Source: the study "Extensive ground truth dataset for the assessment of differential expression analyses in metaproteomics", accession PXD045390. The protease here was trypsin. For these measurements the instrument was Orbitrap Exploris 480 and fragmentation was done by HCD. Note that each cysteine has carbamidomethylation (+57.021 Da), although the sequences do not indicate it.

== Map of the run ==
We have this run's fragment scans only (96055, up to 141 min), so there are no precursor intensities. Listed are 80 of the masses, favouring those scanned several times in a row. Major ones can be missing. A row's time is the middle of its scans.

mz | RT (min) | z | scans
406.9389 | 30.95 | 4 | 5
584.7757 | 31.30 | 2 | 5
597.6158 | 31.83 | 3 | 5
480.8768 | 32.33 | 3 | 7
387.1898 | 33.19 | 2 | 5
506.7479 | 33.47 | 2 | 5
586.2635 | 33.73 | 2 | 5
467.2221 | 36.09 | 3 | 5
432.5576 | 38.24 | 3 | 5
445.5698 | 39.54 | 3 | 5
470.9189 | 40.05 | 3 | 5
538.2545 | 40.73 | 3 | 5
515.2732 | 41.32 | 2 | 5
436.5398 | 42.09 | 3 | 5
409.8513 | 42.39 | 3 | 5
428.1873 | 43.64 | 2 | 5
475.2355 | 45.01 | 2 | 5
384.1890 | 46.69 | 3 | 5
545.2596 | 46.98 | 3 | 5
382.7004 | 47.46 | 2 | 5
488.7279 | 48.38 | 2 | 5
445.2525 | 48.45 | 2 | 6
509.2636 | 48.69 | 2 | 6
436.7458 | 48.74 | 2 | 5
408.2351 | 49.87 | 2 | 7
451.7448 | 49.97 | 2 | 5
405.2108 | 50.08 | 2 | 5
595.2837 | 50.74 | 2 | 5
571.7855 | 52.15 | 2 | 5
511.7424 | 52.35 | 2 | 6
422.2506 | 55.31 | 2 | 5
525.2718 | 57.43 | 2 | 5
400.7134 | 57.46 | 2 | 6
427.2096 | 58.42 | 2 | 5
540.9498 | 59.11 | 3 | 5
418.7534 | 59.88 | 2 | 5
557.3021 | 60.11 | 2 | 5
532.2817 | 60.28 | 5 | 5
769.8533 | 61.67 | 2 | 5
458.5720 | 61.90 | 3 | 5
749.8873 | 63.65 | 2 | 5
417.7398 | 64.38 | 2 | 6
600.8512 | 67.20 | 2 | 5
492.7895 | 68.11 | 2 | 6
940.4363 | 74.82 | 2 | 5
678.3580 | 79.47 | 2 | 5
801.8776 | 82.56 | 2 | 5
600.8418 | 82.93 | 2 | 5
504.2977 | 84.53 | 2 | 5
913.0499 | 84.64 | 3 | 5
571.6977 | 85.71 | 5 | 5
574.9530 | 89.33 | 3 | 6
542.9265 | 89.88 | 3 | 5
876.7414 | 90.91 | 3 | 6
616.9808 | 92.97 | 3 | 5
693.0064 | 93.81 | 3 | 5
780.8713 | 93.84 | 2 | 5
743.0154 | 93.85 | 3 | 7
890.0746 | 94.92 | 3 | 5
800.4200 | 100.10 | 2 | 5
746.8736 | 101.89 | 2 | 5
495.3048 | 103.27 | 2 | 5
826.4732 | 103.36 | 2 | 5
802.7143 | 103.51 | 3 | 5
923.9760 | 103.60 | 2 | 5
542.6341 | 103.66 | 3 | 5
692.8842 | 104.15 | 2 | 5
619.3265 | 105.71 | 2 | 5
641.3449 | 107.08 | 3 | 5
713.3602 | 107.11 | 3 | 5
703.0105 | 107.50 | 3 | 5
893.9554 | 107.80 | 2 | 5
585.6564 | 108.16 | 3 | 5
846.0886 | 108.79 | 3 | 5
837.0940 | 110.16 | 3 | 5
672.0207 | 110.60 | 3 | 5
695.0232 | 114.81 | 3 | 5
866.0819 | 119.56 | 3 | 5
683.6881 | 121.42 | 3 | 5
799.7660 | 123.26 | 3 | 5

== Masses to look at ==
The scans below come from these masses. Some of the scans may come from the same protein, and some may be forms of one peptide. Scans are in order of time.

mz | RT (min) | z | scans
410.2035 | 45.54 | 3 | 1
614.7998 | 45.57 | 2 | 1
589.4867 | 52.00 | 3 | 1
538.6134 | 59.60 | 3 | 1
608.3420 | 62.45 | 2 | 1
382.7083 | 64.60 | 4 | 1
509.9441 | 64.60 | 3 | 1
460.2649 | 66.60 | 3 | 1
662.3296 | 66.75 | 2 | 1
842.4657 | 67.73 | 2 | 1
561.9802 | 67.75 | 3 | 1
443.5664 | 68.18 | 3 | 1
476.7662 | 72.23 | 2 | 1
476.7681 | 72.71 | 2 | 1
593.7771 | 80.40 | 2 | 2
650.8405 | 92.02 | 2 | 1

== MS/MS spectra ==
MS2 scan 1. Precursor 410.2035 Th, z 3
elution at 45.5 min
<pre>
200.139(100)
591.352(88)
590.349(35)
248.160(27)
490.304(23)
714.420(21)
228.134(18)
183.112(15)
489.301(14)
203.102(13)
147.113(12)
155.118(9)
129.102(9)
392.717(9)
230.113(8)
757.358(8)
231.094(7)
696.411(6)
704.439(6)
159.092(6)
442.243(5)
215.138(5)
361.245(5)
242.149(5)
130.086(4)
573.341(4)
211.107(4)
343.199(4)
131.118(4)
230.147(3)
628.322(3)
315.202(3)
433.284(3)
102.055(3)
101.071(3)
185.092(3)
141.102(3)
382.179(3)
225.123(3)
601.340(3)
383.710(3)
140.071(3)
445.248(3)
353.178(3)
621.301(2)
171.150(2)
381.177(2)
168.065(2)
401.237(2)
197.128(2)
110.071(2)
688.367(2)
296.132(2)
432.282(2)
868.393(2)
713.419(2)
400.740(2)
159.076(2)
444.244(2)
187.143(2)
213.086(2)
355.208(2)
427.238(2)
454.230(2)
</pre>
Annotation: 147.11 y(1) +K | 355.21 y(3) +HA | 442.24 y(4) +S | 628.32 y(5) +W | 757.36 y(6) +E | 231.09 b(2) +TE | 129.10 y(1)-H2O | 130.09 y(1)-NH3 | 200.14 y(2)-H2O | 868.39 y(7)-NH3 | 213.09 b(2)-H2O | 454.23 b(4)-H2O | 203.10 a(2) | 101.07 immonium Q | 102.06 immonium E | 110.07 immonium H | 159.09 immonium W
Assignment: TELQEWSHAK (prob. 0.90)
Source protein: Ribonuclease 3 (rnc, Q1MJ54, Rhizobium johnstonii)
Further peaks fit a co-eluting peptide: NLTGAITK (2+), giving 228.13 b(2) | 248.16 y(2) | 361.25 y(3) | 432.28 y(4) | 489.30 y(5) | 590.35 y(6)

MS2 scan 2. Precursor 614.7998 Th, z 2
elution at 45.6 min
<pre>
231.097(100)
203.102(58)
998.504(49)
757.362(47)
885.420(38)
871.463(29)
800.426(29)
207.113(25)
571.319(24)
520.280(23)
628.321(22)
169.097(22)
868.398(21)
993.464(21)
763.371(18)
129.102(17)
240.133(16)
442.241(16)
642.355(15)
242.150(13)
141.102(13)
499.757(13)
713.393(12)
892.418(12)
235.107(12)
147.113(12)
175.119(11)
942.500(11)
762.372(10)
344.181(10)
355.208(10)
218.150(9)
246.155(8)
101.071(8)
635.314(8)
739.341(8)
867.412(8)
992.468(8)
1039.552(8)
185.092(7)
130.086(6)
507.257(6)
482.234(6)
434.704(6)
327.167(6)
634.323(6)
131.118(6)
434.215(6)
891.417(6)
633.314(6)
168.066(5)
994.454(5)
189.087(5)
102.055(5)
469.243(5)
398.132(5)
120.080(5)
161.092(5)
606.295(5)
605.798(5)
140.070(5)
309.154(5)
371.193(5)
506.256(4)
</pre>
The same neutral mass as scan 1, at another charge and at about the same time. Recurring here: that scan's b(2), y(1), y(3), y(4), y(5) and y(6).
Annotation: 147.11 y(1) +K | 218.15 y(2) +A | 355.21 y(3) +H | 442.24 y(4) +S | 628.32 y(5) +W | 757.36 y(6) +E | 885.42 y(7) +Q | 998.50 y(8) +L | 499.76 y(8)++ | 231.10 b(2) +TE | 344.18 b(3) +L | 129.10 y(1)-H2O | 130.09 y(1)-NH3 | 867.41 y(7)-H2O | 868.40 y(7)-NH3 | 434.70 y(7)-NH3++ | 203.10 a(2) | 605.80 precursor-H2O++ | 242.15 internal-LQ | 371.19 internal-ELQ | 101.07 immonium Q | 102.06 immonium E | 606.30 precursor-H2O++ isotope
Assignment: TELQEWSHAK (prob. 0.99)
Source protein: Ribonuclease 3 (rnc, Q1MJ54, Rhizobium johnstonii)

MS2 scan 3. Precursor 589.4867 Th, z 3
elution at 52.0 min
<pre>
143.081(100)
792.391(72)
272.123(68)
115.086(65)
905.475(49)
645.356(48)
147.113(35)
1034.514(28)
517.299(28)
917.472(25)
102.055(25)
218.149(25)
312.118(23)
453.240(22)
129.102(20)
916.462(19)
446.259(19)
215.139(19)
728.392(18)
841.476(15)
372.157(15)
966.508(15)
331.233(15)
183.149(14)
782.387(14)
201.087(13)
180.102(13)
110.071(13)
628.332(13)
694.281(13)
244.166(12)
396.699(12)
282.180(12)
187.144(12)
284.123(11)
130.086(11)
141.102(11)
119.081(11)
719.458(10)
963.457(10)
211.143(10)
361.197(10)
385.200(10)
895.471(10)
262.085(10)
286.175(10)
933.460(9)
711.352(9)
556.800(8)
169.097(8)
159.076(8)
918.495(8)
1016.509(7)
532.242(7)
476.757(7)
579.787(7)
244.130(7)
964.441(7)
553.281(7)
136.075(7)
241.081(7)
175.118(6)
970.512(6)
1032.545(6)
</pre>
Annotation: no ion series assigned
Assignment: not identified
Part of the spectrum fits: AAELM[+15.9949]QADLAK (2+), giving 143.08 b(2) | 147.11 y(1) | 218.15 y(2) | 272.12 b(3) | 331.23 y(3) | 446.26 y(4) | 517.30 y(5) | 532.24 b(5) | 645.36 y(6) | 792.39 y(7) | 905.48 y(8) | 1034.51 y(9)

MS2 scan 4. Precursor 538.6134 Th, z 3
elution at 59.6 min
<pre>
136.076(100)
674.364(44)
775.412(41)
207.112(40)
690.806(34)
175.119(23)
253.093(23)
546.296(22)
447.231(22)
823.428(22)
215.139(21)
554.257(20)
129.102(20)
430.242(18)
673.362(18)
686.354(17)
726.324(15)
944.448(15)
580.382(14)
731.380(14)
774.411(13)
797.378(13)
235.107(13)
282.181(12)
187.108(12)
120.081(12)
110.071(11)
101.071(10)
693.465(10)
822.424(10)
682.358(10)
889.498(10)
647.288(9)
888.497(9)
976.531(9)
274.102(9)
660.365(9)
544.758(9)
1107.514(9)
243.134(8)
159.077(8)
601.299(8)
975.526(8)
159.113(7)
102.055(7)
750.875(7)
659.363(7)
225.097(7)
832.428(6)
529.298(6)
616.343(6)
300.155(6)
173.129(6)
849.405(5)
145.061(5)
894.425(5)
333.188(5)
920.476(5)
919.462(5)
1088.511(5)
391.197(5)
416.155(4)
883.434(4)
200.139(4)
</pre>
Annotation: 175.12 y(1) +R | 894.43 y(7) | 1088.51 y(9) +GH | 544.76 y(9)++ | 601.30 y(10)++ +I | 686.35 y(12)++ +GL | 750.88 y(13)++ +E | 243.13 b(2) +LE | 300.16 b(3) +G | 215.14 a(2) | 102.06 immonium E | 110.07 immonium H | 120.08 immonium F
Assignment: LEGLIGHDFAEKER (prob. 0.90)
Source protein: Ribonuclease 3 (rnc, Q1MJ54, Rhizobium johnstonii)
Further peaks fit a co-eluting peptide: GALKPLISTGQVNSAR (3+), giving 333.19 y(3) | 447.23 y(4) | 546.30 y(5) | 580.38 b(6) | 693.47 b(7) | 731.38 y(7) | 832.43 y(8) | 919.46 y(9)

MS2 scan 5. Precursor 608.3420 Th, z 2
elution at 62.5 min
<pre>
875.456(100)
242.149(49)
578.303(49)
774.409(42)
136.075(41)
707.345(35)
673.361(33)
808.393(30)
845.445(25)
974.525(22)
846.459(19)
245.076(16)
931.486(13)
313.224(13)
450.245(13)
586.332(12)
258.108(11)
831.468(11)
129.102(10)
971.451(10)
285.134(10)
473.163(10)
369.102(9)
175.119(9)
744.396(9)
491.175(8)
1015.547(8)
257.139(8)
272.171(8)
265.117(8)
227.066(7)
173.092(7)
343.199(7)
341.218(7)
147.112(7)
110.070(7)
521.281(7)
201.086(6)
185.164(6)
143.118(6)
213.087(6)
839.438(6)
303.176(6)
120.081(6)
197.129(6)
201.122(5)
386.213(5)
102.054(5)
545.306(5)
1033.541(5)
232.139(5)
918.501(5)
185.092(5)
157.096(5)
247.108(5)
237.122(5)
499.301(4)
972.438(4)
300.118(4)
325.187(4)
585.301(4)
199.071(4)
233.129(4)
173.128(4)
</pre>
Annotation: 175.12 y(1) +R | 272.17 y(2) +P | 386.21 y(3) +N | 499.30 y(4) +L | 586.33 y(5) +S | 673.36 y(6) +S | 774.41 y(7) +T | 875.46 y(8) +T | 974.53 y(9) +V | 242.15 b(3) +AGL | 341.22 b(4) +V | 313.22 a(4) | 325.19 internal-LNP
Assignment: AGLVTTSSLNPR (prob. 0.90)
Source protein: HTH-type transcriptional regulator TtuA (RL1674, Q1MIP1, Rhizobium johnstonii)
Further peaks fit a co-eluting peptide: EDYTEGAFAGR (2+), giving 232.14 y(2) | 245.08 b(2) | 303.18 y(3) | 450.25 y(4) | 521.28 y(5) | 578.30 y(6) | 707.35 y(7) | 808.39 y(8) | 971.45 y(9)

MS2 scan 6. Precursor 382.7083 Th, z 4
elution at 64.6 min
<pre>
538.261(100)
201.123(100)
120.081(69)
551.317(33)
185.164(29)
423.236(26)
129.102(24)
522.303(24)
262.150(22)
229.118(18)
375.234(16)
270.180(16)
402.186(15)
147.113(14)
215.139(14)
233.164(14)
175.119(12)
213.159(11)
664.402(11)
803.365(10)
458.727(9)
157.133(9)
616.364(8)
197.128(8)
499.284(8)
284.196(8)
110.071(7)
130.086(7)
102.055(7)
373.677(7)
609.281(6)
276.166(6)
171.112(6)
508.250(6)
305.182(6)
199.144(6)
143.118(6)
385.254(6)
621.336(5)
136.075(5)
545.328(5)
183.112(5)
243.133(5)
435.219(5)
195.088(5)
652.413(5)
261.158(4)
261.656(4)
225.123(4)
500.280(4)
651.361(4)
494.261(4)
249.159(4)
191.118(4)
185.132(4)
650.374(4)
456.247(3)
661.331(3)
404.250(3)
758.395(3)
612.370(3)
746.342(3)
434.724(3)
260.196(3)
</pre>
Annotation: 147.11 y(1) +K | 494.26 y(4) +FAE | 609.28 y(5) +D | 746.34 y(6) +H | 373.68 y(6)++ | 803.37 y(7) +G | 402.19 y(7)++ | 458.73 y(8)++ +I | 499.28 b(5) | 612.37 b(6) +L | 129.10 y(1)-H2O | 130.09 y(1)-NH3 | 183.11 b(2)-NH3 | 284.20 internal-GLI | 102.06 immonium E | 110.07 immonium H | 120.08 immonium F
Assignment: AKLEGLIGHDFAEK (prob. 0.99)
Source protein: Ribonuclease 3 (rnc, Q1MJ54, Rhizobium johnstonii)

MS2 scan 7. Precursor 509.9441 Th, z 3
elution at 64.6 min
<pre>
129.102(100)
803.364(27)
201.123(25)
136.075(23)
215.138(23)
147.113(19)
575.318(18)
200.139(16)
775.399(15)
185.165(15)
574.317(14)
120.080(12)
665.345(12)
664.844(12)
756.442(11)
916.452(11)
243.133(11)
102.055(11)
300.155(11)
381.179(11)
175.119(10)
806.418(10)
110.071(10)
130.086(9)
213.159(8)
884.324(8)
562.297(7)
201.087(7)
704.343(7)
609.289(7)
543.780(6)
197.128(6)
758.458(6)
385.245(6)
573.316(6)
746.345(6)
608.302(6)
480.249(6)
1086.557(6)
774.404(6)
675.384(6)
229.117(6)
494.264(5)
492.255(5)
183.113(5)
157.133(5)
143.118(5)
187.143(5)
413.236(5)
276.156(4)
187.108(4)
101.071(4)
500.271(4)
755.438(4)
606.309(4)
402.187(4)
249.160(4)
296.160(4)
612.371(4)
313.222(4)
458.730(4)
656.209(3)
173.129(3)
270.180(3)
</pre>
Same neutral mass as scan 6, in a different charge state and at about the same time. The peaks in common include that scan's b(6), y(1), y(4), y(5), y(6), y(7), y(7)++ and y(8)++.
Annotation: 147.11 y(1) +K | 276.16 y(2) +E | 494.26 y(4) +FA | 609.29 y(5) +D | 746.35 y(6) +H | 803.36 y(7) +G | 402.19 y(7)++ | 916.45 y(8) +I | 458.73 y(8)++ | 1086.56 y(10) +GL | 543.78 y(10)++ | 608.30 y(11)++ +E | 664.84 y(12)++ +L | 200.14 b(2) +AK | 313.22 b(3) +L | 612.37 b(6) +EGL | 129.10 y(1)-H2O | 130.09 y(1)-NH3 | 183.11 b(2)-NH3 | 300.16 internal-LEG | 413.24 internal-LEGL | 102.06 immonium E | 110.07 immonium H | 120.08 immonium F | 665.35 y(12)++ isotope
Assignment: AKLEGLIGHDFAEK (prob. 0.99)
Source protein: Ribonuclease 3 (rnc, Q1MJ54, Rhizobium johnstonii)

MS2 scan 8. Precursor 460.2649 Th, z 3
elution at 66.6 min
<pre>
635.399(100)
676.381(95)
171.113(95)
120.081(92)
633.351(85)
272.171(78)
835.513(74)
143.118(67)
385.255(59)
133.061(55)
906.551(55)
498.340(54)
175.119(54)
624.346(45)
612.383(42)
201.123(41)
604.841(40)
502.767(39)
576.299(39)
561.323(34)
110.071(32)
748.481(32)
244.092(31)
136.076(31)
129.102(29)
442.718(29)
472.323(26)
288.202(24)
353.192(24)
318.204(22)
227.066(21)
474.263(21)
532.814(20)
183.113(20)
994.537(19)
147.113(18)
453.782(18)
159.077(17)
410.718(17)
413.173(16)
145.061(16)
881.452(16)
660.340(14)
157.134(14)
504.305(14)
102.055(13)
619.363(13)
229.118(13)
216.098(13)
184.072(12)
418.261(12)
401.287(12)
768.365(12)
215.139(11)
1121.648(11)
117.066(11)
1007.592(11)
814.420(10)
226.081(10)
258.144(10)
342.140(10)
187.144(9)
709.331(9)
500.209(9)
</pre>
Annotation: 175.12 y(1) +R | 272.17 y(2) +P | 385.26 y(3) +L | 498.34 y(4) +L | 635.40 y(5) +H | 318.20 y(5)++ | 748.48 y(6) +I | 835.51 y(7) +S | 418.26 y(7)++ | 906.55 y(8) +A | 453.78 y(8)++ | 1007.59 y(9) +T | 504.31 y(9)++ | 532.81 y(10)++ +G | 1121.65 y(11) +G | 561.32 y(11)++ | 604.84 y(12)++ +S | 633.35 y(13)++ +G | 171.11 b(2) +IG | 258.14 b(3) +S | 881.45 b(10) | 994.54 b(11) +L | 624.35 y(13)-H2O++ | 143.12 a(2) | 117.07 internal-GS-CO | 145.06 internal-GS | 159.08 internal-GT | 183.11 internal-SI-H2O | 201.12 internal-SI | 216.10 internal-GGT | 110.07 immonium H
Assignment: IGSGGTASIHLLPR (prob. 0.99)
Source protein: HTH-type transcriptional regulator TtuA (RL1674, Q1MIP1, Rhizobium johnstonii)
Further peaks fit a co-eluting peptide: DQGM[+15.9949]AILR (2+), giving 244.09 b(2) | 288.20 y(2) | 401.29 y(3) | 472.32 y(4) | 619.36 y(5) | 676.38 y(6)

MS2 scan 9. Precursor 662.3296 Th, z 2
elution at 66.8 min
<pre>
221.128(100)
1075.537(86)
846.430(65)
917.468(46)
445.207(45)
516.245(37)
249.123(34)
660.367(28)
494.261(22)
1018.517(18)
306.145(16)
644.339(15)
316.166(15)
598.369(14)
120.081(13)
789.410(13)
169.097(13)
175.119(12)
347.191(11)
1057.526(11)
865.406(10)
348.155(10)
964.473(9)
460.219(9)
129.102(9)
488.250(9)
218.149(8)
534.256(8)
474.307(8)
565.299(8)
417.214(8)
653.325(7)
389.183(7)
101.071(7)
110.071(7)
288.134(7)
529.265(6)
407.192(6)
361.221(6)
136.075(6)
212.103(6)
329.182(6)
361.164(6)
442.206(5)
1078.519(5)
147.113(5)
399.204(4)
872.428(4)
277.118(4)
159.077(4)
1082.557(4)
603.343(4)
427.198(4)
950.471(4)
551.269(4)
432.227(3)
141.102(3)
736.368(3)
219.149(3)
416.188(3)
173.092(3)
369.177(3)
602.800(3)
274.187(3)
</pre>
Annotation: 175.12 y(1) +R | 274.19 y(2) +V | 361.22 y(3) +S | 474.31 y(4) +L | 603.34 y(5) +E | 660.37 y(6) +G | 789.41 y(7) +E | 846.43 y(8) +G | 917.47 y(9) +A | 1018.52 y(10) +T | 1075.54 y(11) +G | 249.12 b(2) +TF | 306.15 b(3) +G | 407.19 b(4) +T | 1057.53 y(11)-H2O | 529.27 y(11)-H2O++ | 602.80 y(12)-H2O++ | 288.13 b(3)-H2O | 389.18 b(4)-H2O | 460.22 b(5)-H2O | 221.13 a(2) | 653.33 precursor-H2O++ | 159.08 internal-GT | 173.09 internal-TA | 120.08 immonium F
Assignment: TFGTAGEGELSVR (prob. 0.99)
Source protein: Ribonuclease 3 (rnc, Q1MJ54, Rhizobium johnstonii)

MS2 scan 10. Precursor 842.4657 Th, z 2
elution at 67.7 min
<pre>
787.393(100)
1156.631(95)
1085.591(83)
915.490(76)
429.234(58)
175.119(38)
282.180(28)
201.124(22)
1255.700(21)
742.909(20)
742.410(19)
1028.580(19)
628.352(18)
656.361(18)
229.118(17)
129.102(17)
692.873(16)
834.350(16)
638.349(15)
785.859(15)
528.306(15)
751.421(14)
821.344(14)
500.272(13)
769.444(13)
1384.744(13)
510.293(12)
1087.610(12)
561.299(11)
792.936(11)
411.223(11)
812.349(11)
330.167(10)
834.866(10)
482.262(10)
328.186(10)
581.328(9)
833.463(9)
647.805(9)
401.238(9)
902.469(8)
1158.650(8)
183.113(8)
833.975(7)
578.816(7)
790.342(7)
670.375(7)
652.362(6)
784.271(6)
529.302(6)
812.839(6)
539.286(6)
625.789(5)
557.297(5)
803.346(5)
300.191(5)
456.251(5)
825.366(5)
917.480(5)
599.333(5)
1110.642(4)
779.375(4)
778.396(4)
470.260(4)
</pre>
Annotation: 175.12 y(1) +R | 561.30 y(5) | 787.39 y(7) +PE | 915.49 y(8) +K | 1028.58 y(9) +I | 1085.59 y(10) +G | 1156.63 y(11) +A | 578.82 y(11)++ | 1255.70 y(12) +V | 628.35 y(12)++ | 1384.74 y(13) +E | 692.87 y(13)++ | 742.41 y(14)++ +V | 792.94 y(15)++ +T | 201.12 b(2) +VT | 300.19 b(3) +V | 429.23 b(4) +E | 528.31 b(5) +V | 599.33 b(6) +A | 656.36 b(7) +G | 769.44 b(8) +I | 183.11 b(2)-H2O | 282.18 b(3)-H2O | 411.22 b(4)-H2O | 510.29 b(5)-H2O | 581.33 b(6)-H2O | 638.35 b(7)-H2O | 401.24 a(4) | 833.46 precursor-H2O++ | 229.12 internal-VE | 328.19 internal-VEV | 330.17 internal-TVE | 742.91 y(14)++ isotope
Assignment: VTVEVAGIKPETGVER (prob. 0.99)
Source protein: Ribonuclease 3 (rnc, Q1MJ54, Rhizobium johnstonii)

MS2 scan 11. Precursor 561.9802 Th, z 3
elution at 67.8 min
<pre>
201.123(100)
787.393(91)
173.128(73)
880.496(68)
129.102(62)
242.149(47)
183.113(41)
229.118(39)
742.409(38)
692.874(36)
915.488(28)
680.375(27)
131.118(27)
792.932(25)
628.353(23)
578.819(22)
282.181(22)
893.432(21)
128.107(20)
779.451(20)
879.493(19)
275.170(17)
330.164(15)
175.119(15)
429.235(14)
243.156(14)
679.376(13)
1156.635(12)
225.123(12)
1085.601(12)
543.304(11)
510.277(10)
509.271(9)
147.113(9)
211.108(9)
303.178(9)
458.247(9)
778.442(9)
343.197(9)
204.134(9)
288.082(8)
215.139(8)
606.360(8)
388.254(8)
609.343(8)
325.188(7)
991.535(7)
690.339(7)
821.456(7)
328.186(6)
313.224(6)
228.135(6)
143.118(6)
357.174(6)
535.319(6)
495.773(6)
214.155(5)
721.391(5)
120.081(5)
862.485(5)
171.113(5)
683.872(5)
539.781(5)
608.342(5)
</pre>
Same neutral mass as scan 10, at another charge and at about the same time. The peaks in common include that scan's y(8), y(10), y(11), y(11)++, y(12)++, y(13)++, y(14)++ and y(15)++.
Annotation: 175.12 y(1) +R | 690.34 y(6) | 787.39 y(7) +P | 915.49 y(8) +K | 458.25 y(8)++ | 1085.60 y(10) +GI | 543.30 y(10)++ | 1156.64 y(11) +A | 578.82 y(11)++ | 628.35 y(12)++ +V | 692.87 y(13)++ +E | 742.41 y(14)++ +V | 792.93 y(15)++ +T | 201.12 b(2) +VT | 429.24 b(4) +VE | 683.87 y(13)-H2O++ | 183.11 b(2)-H2O | 282.18 b(3)-H2O | 173.13 a(2) | 143.12 internal-VA-CO | 171.11 internal-VA | 211.11 internal-VE-H2O | 228.14 internal-VAG | 229.12 internal-VE | 328.19 internal-VEV | 330.16 internal-TVE | 357.17 internal-EVAG
Assignment: VTVEVAGIKPETGVER (prob. 0.99)
Source protein: Ribonuclease 3 (rnc, Q1MJ54, Rhizobium johnstonii)
Further peaks fit a co-eluting peptide: LQTVAVTNFK (2+), giving 147.11 y(1) | 242.15 b(2) | 343.20 b(3) | 509.27 y(4) | 608.34 y(5) | 679.38 y(6) | 778.44 y(7) | 879.49 y(8)

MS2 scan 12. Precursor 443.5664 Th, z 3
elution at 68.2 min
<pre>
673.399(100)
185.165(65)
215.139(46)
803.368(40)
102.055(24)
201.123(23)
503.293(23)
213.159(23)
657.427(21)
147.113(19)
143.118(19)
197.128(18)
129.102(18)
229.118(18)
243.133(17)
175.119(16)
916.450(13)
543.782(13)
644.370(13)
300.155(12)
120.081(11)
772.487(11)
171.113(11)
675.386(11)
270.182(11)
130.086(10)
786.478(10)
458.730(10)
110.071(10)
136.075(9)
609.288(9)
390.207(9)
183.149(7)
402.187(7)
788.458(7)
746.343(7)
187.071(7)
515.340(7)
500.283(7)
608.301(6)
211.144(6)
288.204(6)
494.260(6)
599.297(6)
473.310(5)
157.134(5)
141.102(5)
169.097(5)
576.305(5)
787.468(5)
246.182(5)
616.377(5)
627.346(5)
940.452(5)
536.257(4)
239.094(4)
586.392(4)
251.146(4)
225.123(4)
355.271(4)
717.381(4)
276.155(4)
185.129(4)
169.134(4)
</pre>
Relative to scan 6, this peptide measures about 199.13 Da lighter. Recurring here: scan 6's y(1), y(4), y(5), y(6), y(7), y(7)++ and y(8)++. Moved by the same mass: scan 6's b(5) to 300.16 (b(3) here).
Annotation: 147.11 y(1) +K | 276.16 y(2) +E | 494.26 y(4) +FA | 609.29 y(5) +D | 746.34 y(6) +H | 803.37 y(7) +G | 402.19 y(7)++ | 916.45 y(8) +I | 458.73 y(8)++ | 543.78 y(10)++ +GL | 608.30 y(11)++ +E | 243.13 b(2) +LE | 300.16 b(3) +G | 129.10 y(1)-H2O | 130.09 y(1)-NH3 | 599.30 y(11)-H2O++ | 225.12 b(2)-H2O | 215.14 a(2) | 102.06 immonium E | 110.07 immonium H | 120.08 immonium F
Assignment: LEGLIGHDFAEK (prob. 0.99)
Source protein: Ribonuclease 3 (rnc, Q1MJ54, Rhizobium johnstonii)
Further peaks fit a co-eluting peptide: LVGILTNR (2+), giving 175.12 y(1) | 213.16 b(2) | 270.18 b(3) | 390.21 y(3) | 503.29 y(4) | 616.38 y(5) | 673.40 y(6)

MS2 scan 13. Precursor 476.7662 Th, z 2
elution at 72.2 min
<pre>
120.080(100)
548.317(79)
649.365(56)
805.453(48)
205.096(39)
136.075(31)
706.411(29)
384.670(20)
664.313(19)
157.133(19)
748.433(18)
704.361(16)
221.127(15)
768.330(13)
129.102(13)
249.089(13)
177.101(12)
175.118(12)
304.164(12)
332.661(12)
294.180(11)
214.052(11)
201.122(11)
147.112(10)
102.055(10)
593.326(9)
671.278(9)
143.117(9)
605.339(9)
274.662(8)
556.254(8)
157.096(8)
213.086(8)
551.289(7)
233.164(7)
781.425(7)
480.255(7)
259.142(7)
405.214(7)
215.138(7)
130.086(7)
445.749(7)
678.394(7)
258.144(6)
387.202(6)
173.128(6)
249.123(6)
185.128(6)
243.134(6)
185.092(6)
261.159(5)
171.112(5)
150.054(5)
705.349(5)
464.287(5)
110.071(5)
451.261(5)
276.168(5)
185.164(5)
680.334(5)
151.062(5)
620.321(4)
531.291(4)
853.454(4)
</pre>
Annotation: 175.12 y(1) +R | 451.26 y(3) +IY | 548.32 y(4) +P | 274.66 y(4)++ | 649.37 y(5) +T | 748.43 y(6) +V | 805.45 y(7) +G | 205.10 b(2) +FG | 304.16 b(3) +V | 405.21 b(4) +T | 531.29 y(4)-NH3 | 387.20 b(4)-H2O | 177.10 a(2) | 276.17 a(3) | 129.10 internal-GV-CO | 157.10 internal-GV | 173.13 internal-VT-CO | 201.12 internal-VT | 258.14 internal-GVT | 120.08 immonium F | 136.08 immonium Y
Assignment: FGVTPIYR (prob. 0.99)
Source protein: Ribonuclease 3 (rnc, Q1MJ54, Rhizobium johnstonii)
Further peaks fit a co-eluting peptide: HVLLSGAAEAFGTR (3+), giving 480.26 y(4) | 551.29 y(5) | 678.39 b(7) | 680.33 y(6)

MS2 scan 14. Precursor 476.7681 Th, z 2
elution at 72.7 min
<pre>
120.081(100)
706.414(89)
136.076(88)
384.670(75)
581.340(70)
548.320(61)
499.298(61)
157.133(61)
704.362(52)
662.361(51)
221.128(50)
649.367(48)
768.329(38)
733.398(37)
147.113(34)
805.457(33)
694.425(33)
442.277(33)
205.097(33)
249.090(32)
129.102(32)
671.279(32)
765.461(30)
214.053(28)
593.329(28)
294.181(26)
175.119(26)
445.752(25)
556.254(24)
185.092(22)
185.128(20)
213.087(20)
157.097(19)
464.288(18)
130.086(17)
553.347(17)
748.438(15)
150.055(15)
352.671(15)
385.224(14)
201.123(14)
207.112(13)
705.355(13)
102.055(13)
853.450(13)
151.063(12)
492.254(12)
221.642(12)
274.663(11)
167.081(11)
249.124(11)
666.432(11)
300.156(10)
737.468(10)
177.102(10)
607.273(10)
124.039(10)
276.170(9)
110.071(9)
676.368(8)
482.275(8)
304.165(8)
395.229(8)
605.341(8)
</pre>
Same precursor as scan 13 and at about the same time. Recurring here: scan 13's b(2), b(3), y(1), y(4), y(4)++, y(5), y(6) and y(7).
Annotation: 175.12 y(1) +R | 548.32 y(4) +PIY | 274.66 y(4)++ | 649.37 y(5) +T | 748.44 y(6) +V | 805.46 y(7) +G | 205.10 b(2) +FG | 304.17 b(3) +V | 177.10 a(2) | 276.17 a(3) | 120.08 immonium F | 136.08 immonium Y
Assignment: FGVTPIYR (prob. 0.99)
Source protein: Ribonuclease 3 (rnc, Q1MJ54, Rhizobium johnstonii)
Further peaks fit a co-eluting peptide: ERVPVIAYGPGIR (3+), giving 442.28 y(4) | 482.28 b(4) | 499.30 y(5) | 581.34 b(5) | 662.36 y(6) | 694.43 b(6) | 733.40 y(7) | 765.46 b(7)

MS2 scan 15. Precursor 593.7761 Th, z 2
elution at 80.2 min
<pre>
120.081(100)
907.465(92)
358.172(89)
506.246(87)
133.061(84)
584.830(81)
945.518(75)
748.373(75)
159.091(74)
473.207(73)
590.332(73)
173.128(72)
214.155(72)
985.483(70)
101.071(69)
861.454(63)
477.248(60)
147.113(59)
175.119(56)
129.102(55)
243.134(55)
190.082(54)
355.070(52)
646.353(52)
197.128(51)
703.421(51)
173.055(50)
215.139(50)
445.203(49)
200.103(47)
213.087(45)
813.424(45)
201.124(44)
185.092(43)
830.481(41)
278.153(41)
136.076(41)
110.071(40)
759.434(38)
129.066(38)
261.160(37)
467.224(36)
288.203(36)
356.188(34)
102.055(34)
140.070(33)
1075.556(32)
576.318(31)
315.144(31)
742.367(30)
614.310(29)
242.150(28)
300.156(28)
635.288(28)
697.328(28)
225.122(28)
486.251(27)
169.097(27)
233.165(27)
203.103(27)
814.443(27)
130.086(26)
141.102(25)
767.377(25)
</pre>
Annotation: 133.06 y(1) +N | 190.08 y(2) +G | 358.17 y(4) +PA | 445.20 y(5) +S | 300.16 b(3) +EGI | 173.06 y(2)-NH3 | 102.06 a(1) | 101.07 immonium Q | 159.09 immonium W
Assignment: EGIWQQSPAGN (prob. 0.85)
Source protein: Ribonuclease 3 (rnc, Q1MJ54, Rhizobium johnstonii)
Further peaks fit a co-eluting peptide: QLNQLLAQMK (2+), giving 147.11 y(1) | 242.15 b(2) | 278.15 y(2) | 477.25 y(4) | 590.33 y(5) | 703.42 y(6) | 945.52 y(8)

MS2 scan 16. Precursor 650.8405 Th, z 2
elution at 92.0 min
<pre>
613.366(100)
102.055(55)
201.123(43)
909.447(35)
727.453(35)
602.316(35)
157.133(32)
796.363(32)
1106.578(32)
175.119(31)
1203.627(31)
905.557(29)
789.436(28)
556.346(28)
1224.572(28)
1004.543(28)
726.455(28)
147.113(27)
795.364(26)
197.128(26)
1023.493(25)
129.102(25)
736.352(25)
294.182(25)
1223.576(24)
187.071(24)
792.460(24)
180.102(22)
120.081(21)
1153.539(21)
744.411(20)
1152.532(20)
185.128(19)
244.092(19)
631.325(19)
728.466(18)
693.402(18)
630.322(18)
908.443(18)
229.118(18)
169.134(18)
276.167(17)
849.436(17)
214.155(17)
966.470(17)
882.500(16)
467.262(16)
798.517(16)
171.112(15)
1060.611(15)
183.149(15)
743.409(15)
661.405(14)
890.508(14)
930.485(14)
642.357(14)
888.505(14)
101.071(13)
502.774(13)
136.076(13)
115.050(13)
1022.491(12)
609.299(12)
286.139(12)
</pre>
Annotation: 175.12 y(1) +R | 276.17 y(2) +T | 630.32 y(6) | 743.41 y(7) +L | 185.13 b(2) +AI | 157.13 a(2) | 631.33 y(6) isotope | 744.41 y(7) isotope
Assignment: AIDAWLAAPDTR with an M+1 precursor (prob. 0.65)
Source protein: HTH-type transcriptional regulator TtuA (RL1674, Q1MIP1, Rhizobium johnstonii), if the peptide is right

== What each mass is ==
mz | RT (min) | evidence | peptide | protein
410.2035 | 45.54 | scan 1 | TELQEWSHAK | rnc
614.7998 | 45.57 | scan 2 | TELQEWSHAK | rnc
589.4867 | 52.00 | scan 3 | unknown | -
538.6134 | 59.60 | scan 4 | LEGLIGHDFAEKER | rnc
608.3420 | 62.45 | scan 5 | AGLVTTSSLNPR | HTH-type transcriptional regulator TtuA (Q1MIP1)
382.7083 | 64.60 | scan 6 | AKLEGLIGHDFAEK | rnc
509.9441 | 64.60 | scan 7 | AKLEGLIGHDFAEK | rnc
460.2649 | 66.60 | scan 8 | IGSGGTASIHLLPR | HTH-type transcriptional regulator TtuA (Q1MIP1)
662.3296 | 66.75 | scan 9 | TFGTAGEGELSVR | rnc
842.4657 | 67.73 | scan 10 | VTVEVAGIKPETGVER | rnc
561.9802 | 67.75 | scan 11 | VTVEVAGIKPETGVER | rnc
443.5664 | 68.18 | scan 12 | LEGLIGHDFAEK | rnc
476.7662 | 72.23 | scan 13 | FGVTPIYR | rnc
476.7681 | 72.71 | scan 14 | FGVTPIYR | rnc
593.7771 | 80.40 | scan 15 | EGIWQQSPAGN | rnc
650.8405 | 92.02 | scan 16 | AIDAWLAAPDTR with an M+1 precursor (uncertain) | HTH-type transcriptional regulator TtuA (Q1MIP1), if the peptide is right

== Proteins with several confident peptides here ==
- Scans 1, 2, 4, 6, 7, 9, 10, 11, 12, 13, 14 and 15: 8 peptides of Ribonuclease 3 (rnc, Q1MJ54, Rhizobium johnstonii). These scans cover residues 13-28, 68-80, 165-182, 197-212 and 229-239 of its 239 residues.
- Scans 5 and 8: 2 peptides of HTH-type transcriptional regulator TtuA (RL1674, Q1MIP1, Rhizobium johnstonii). These scans cover residues 104-117 and 257-268 of its 299 residues. Scan 16 may belong here too.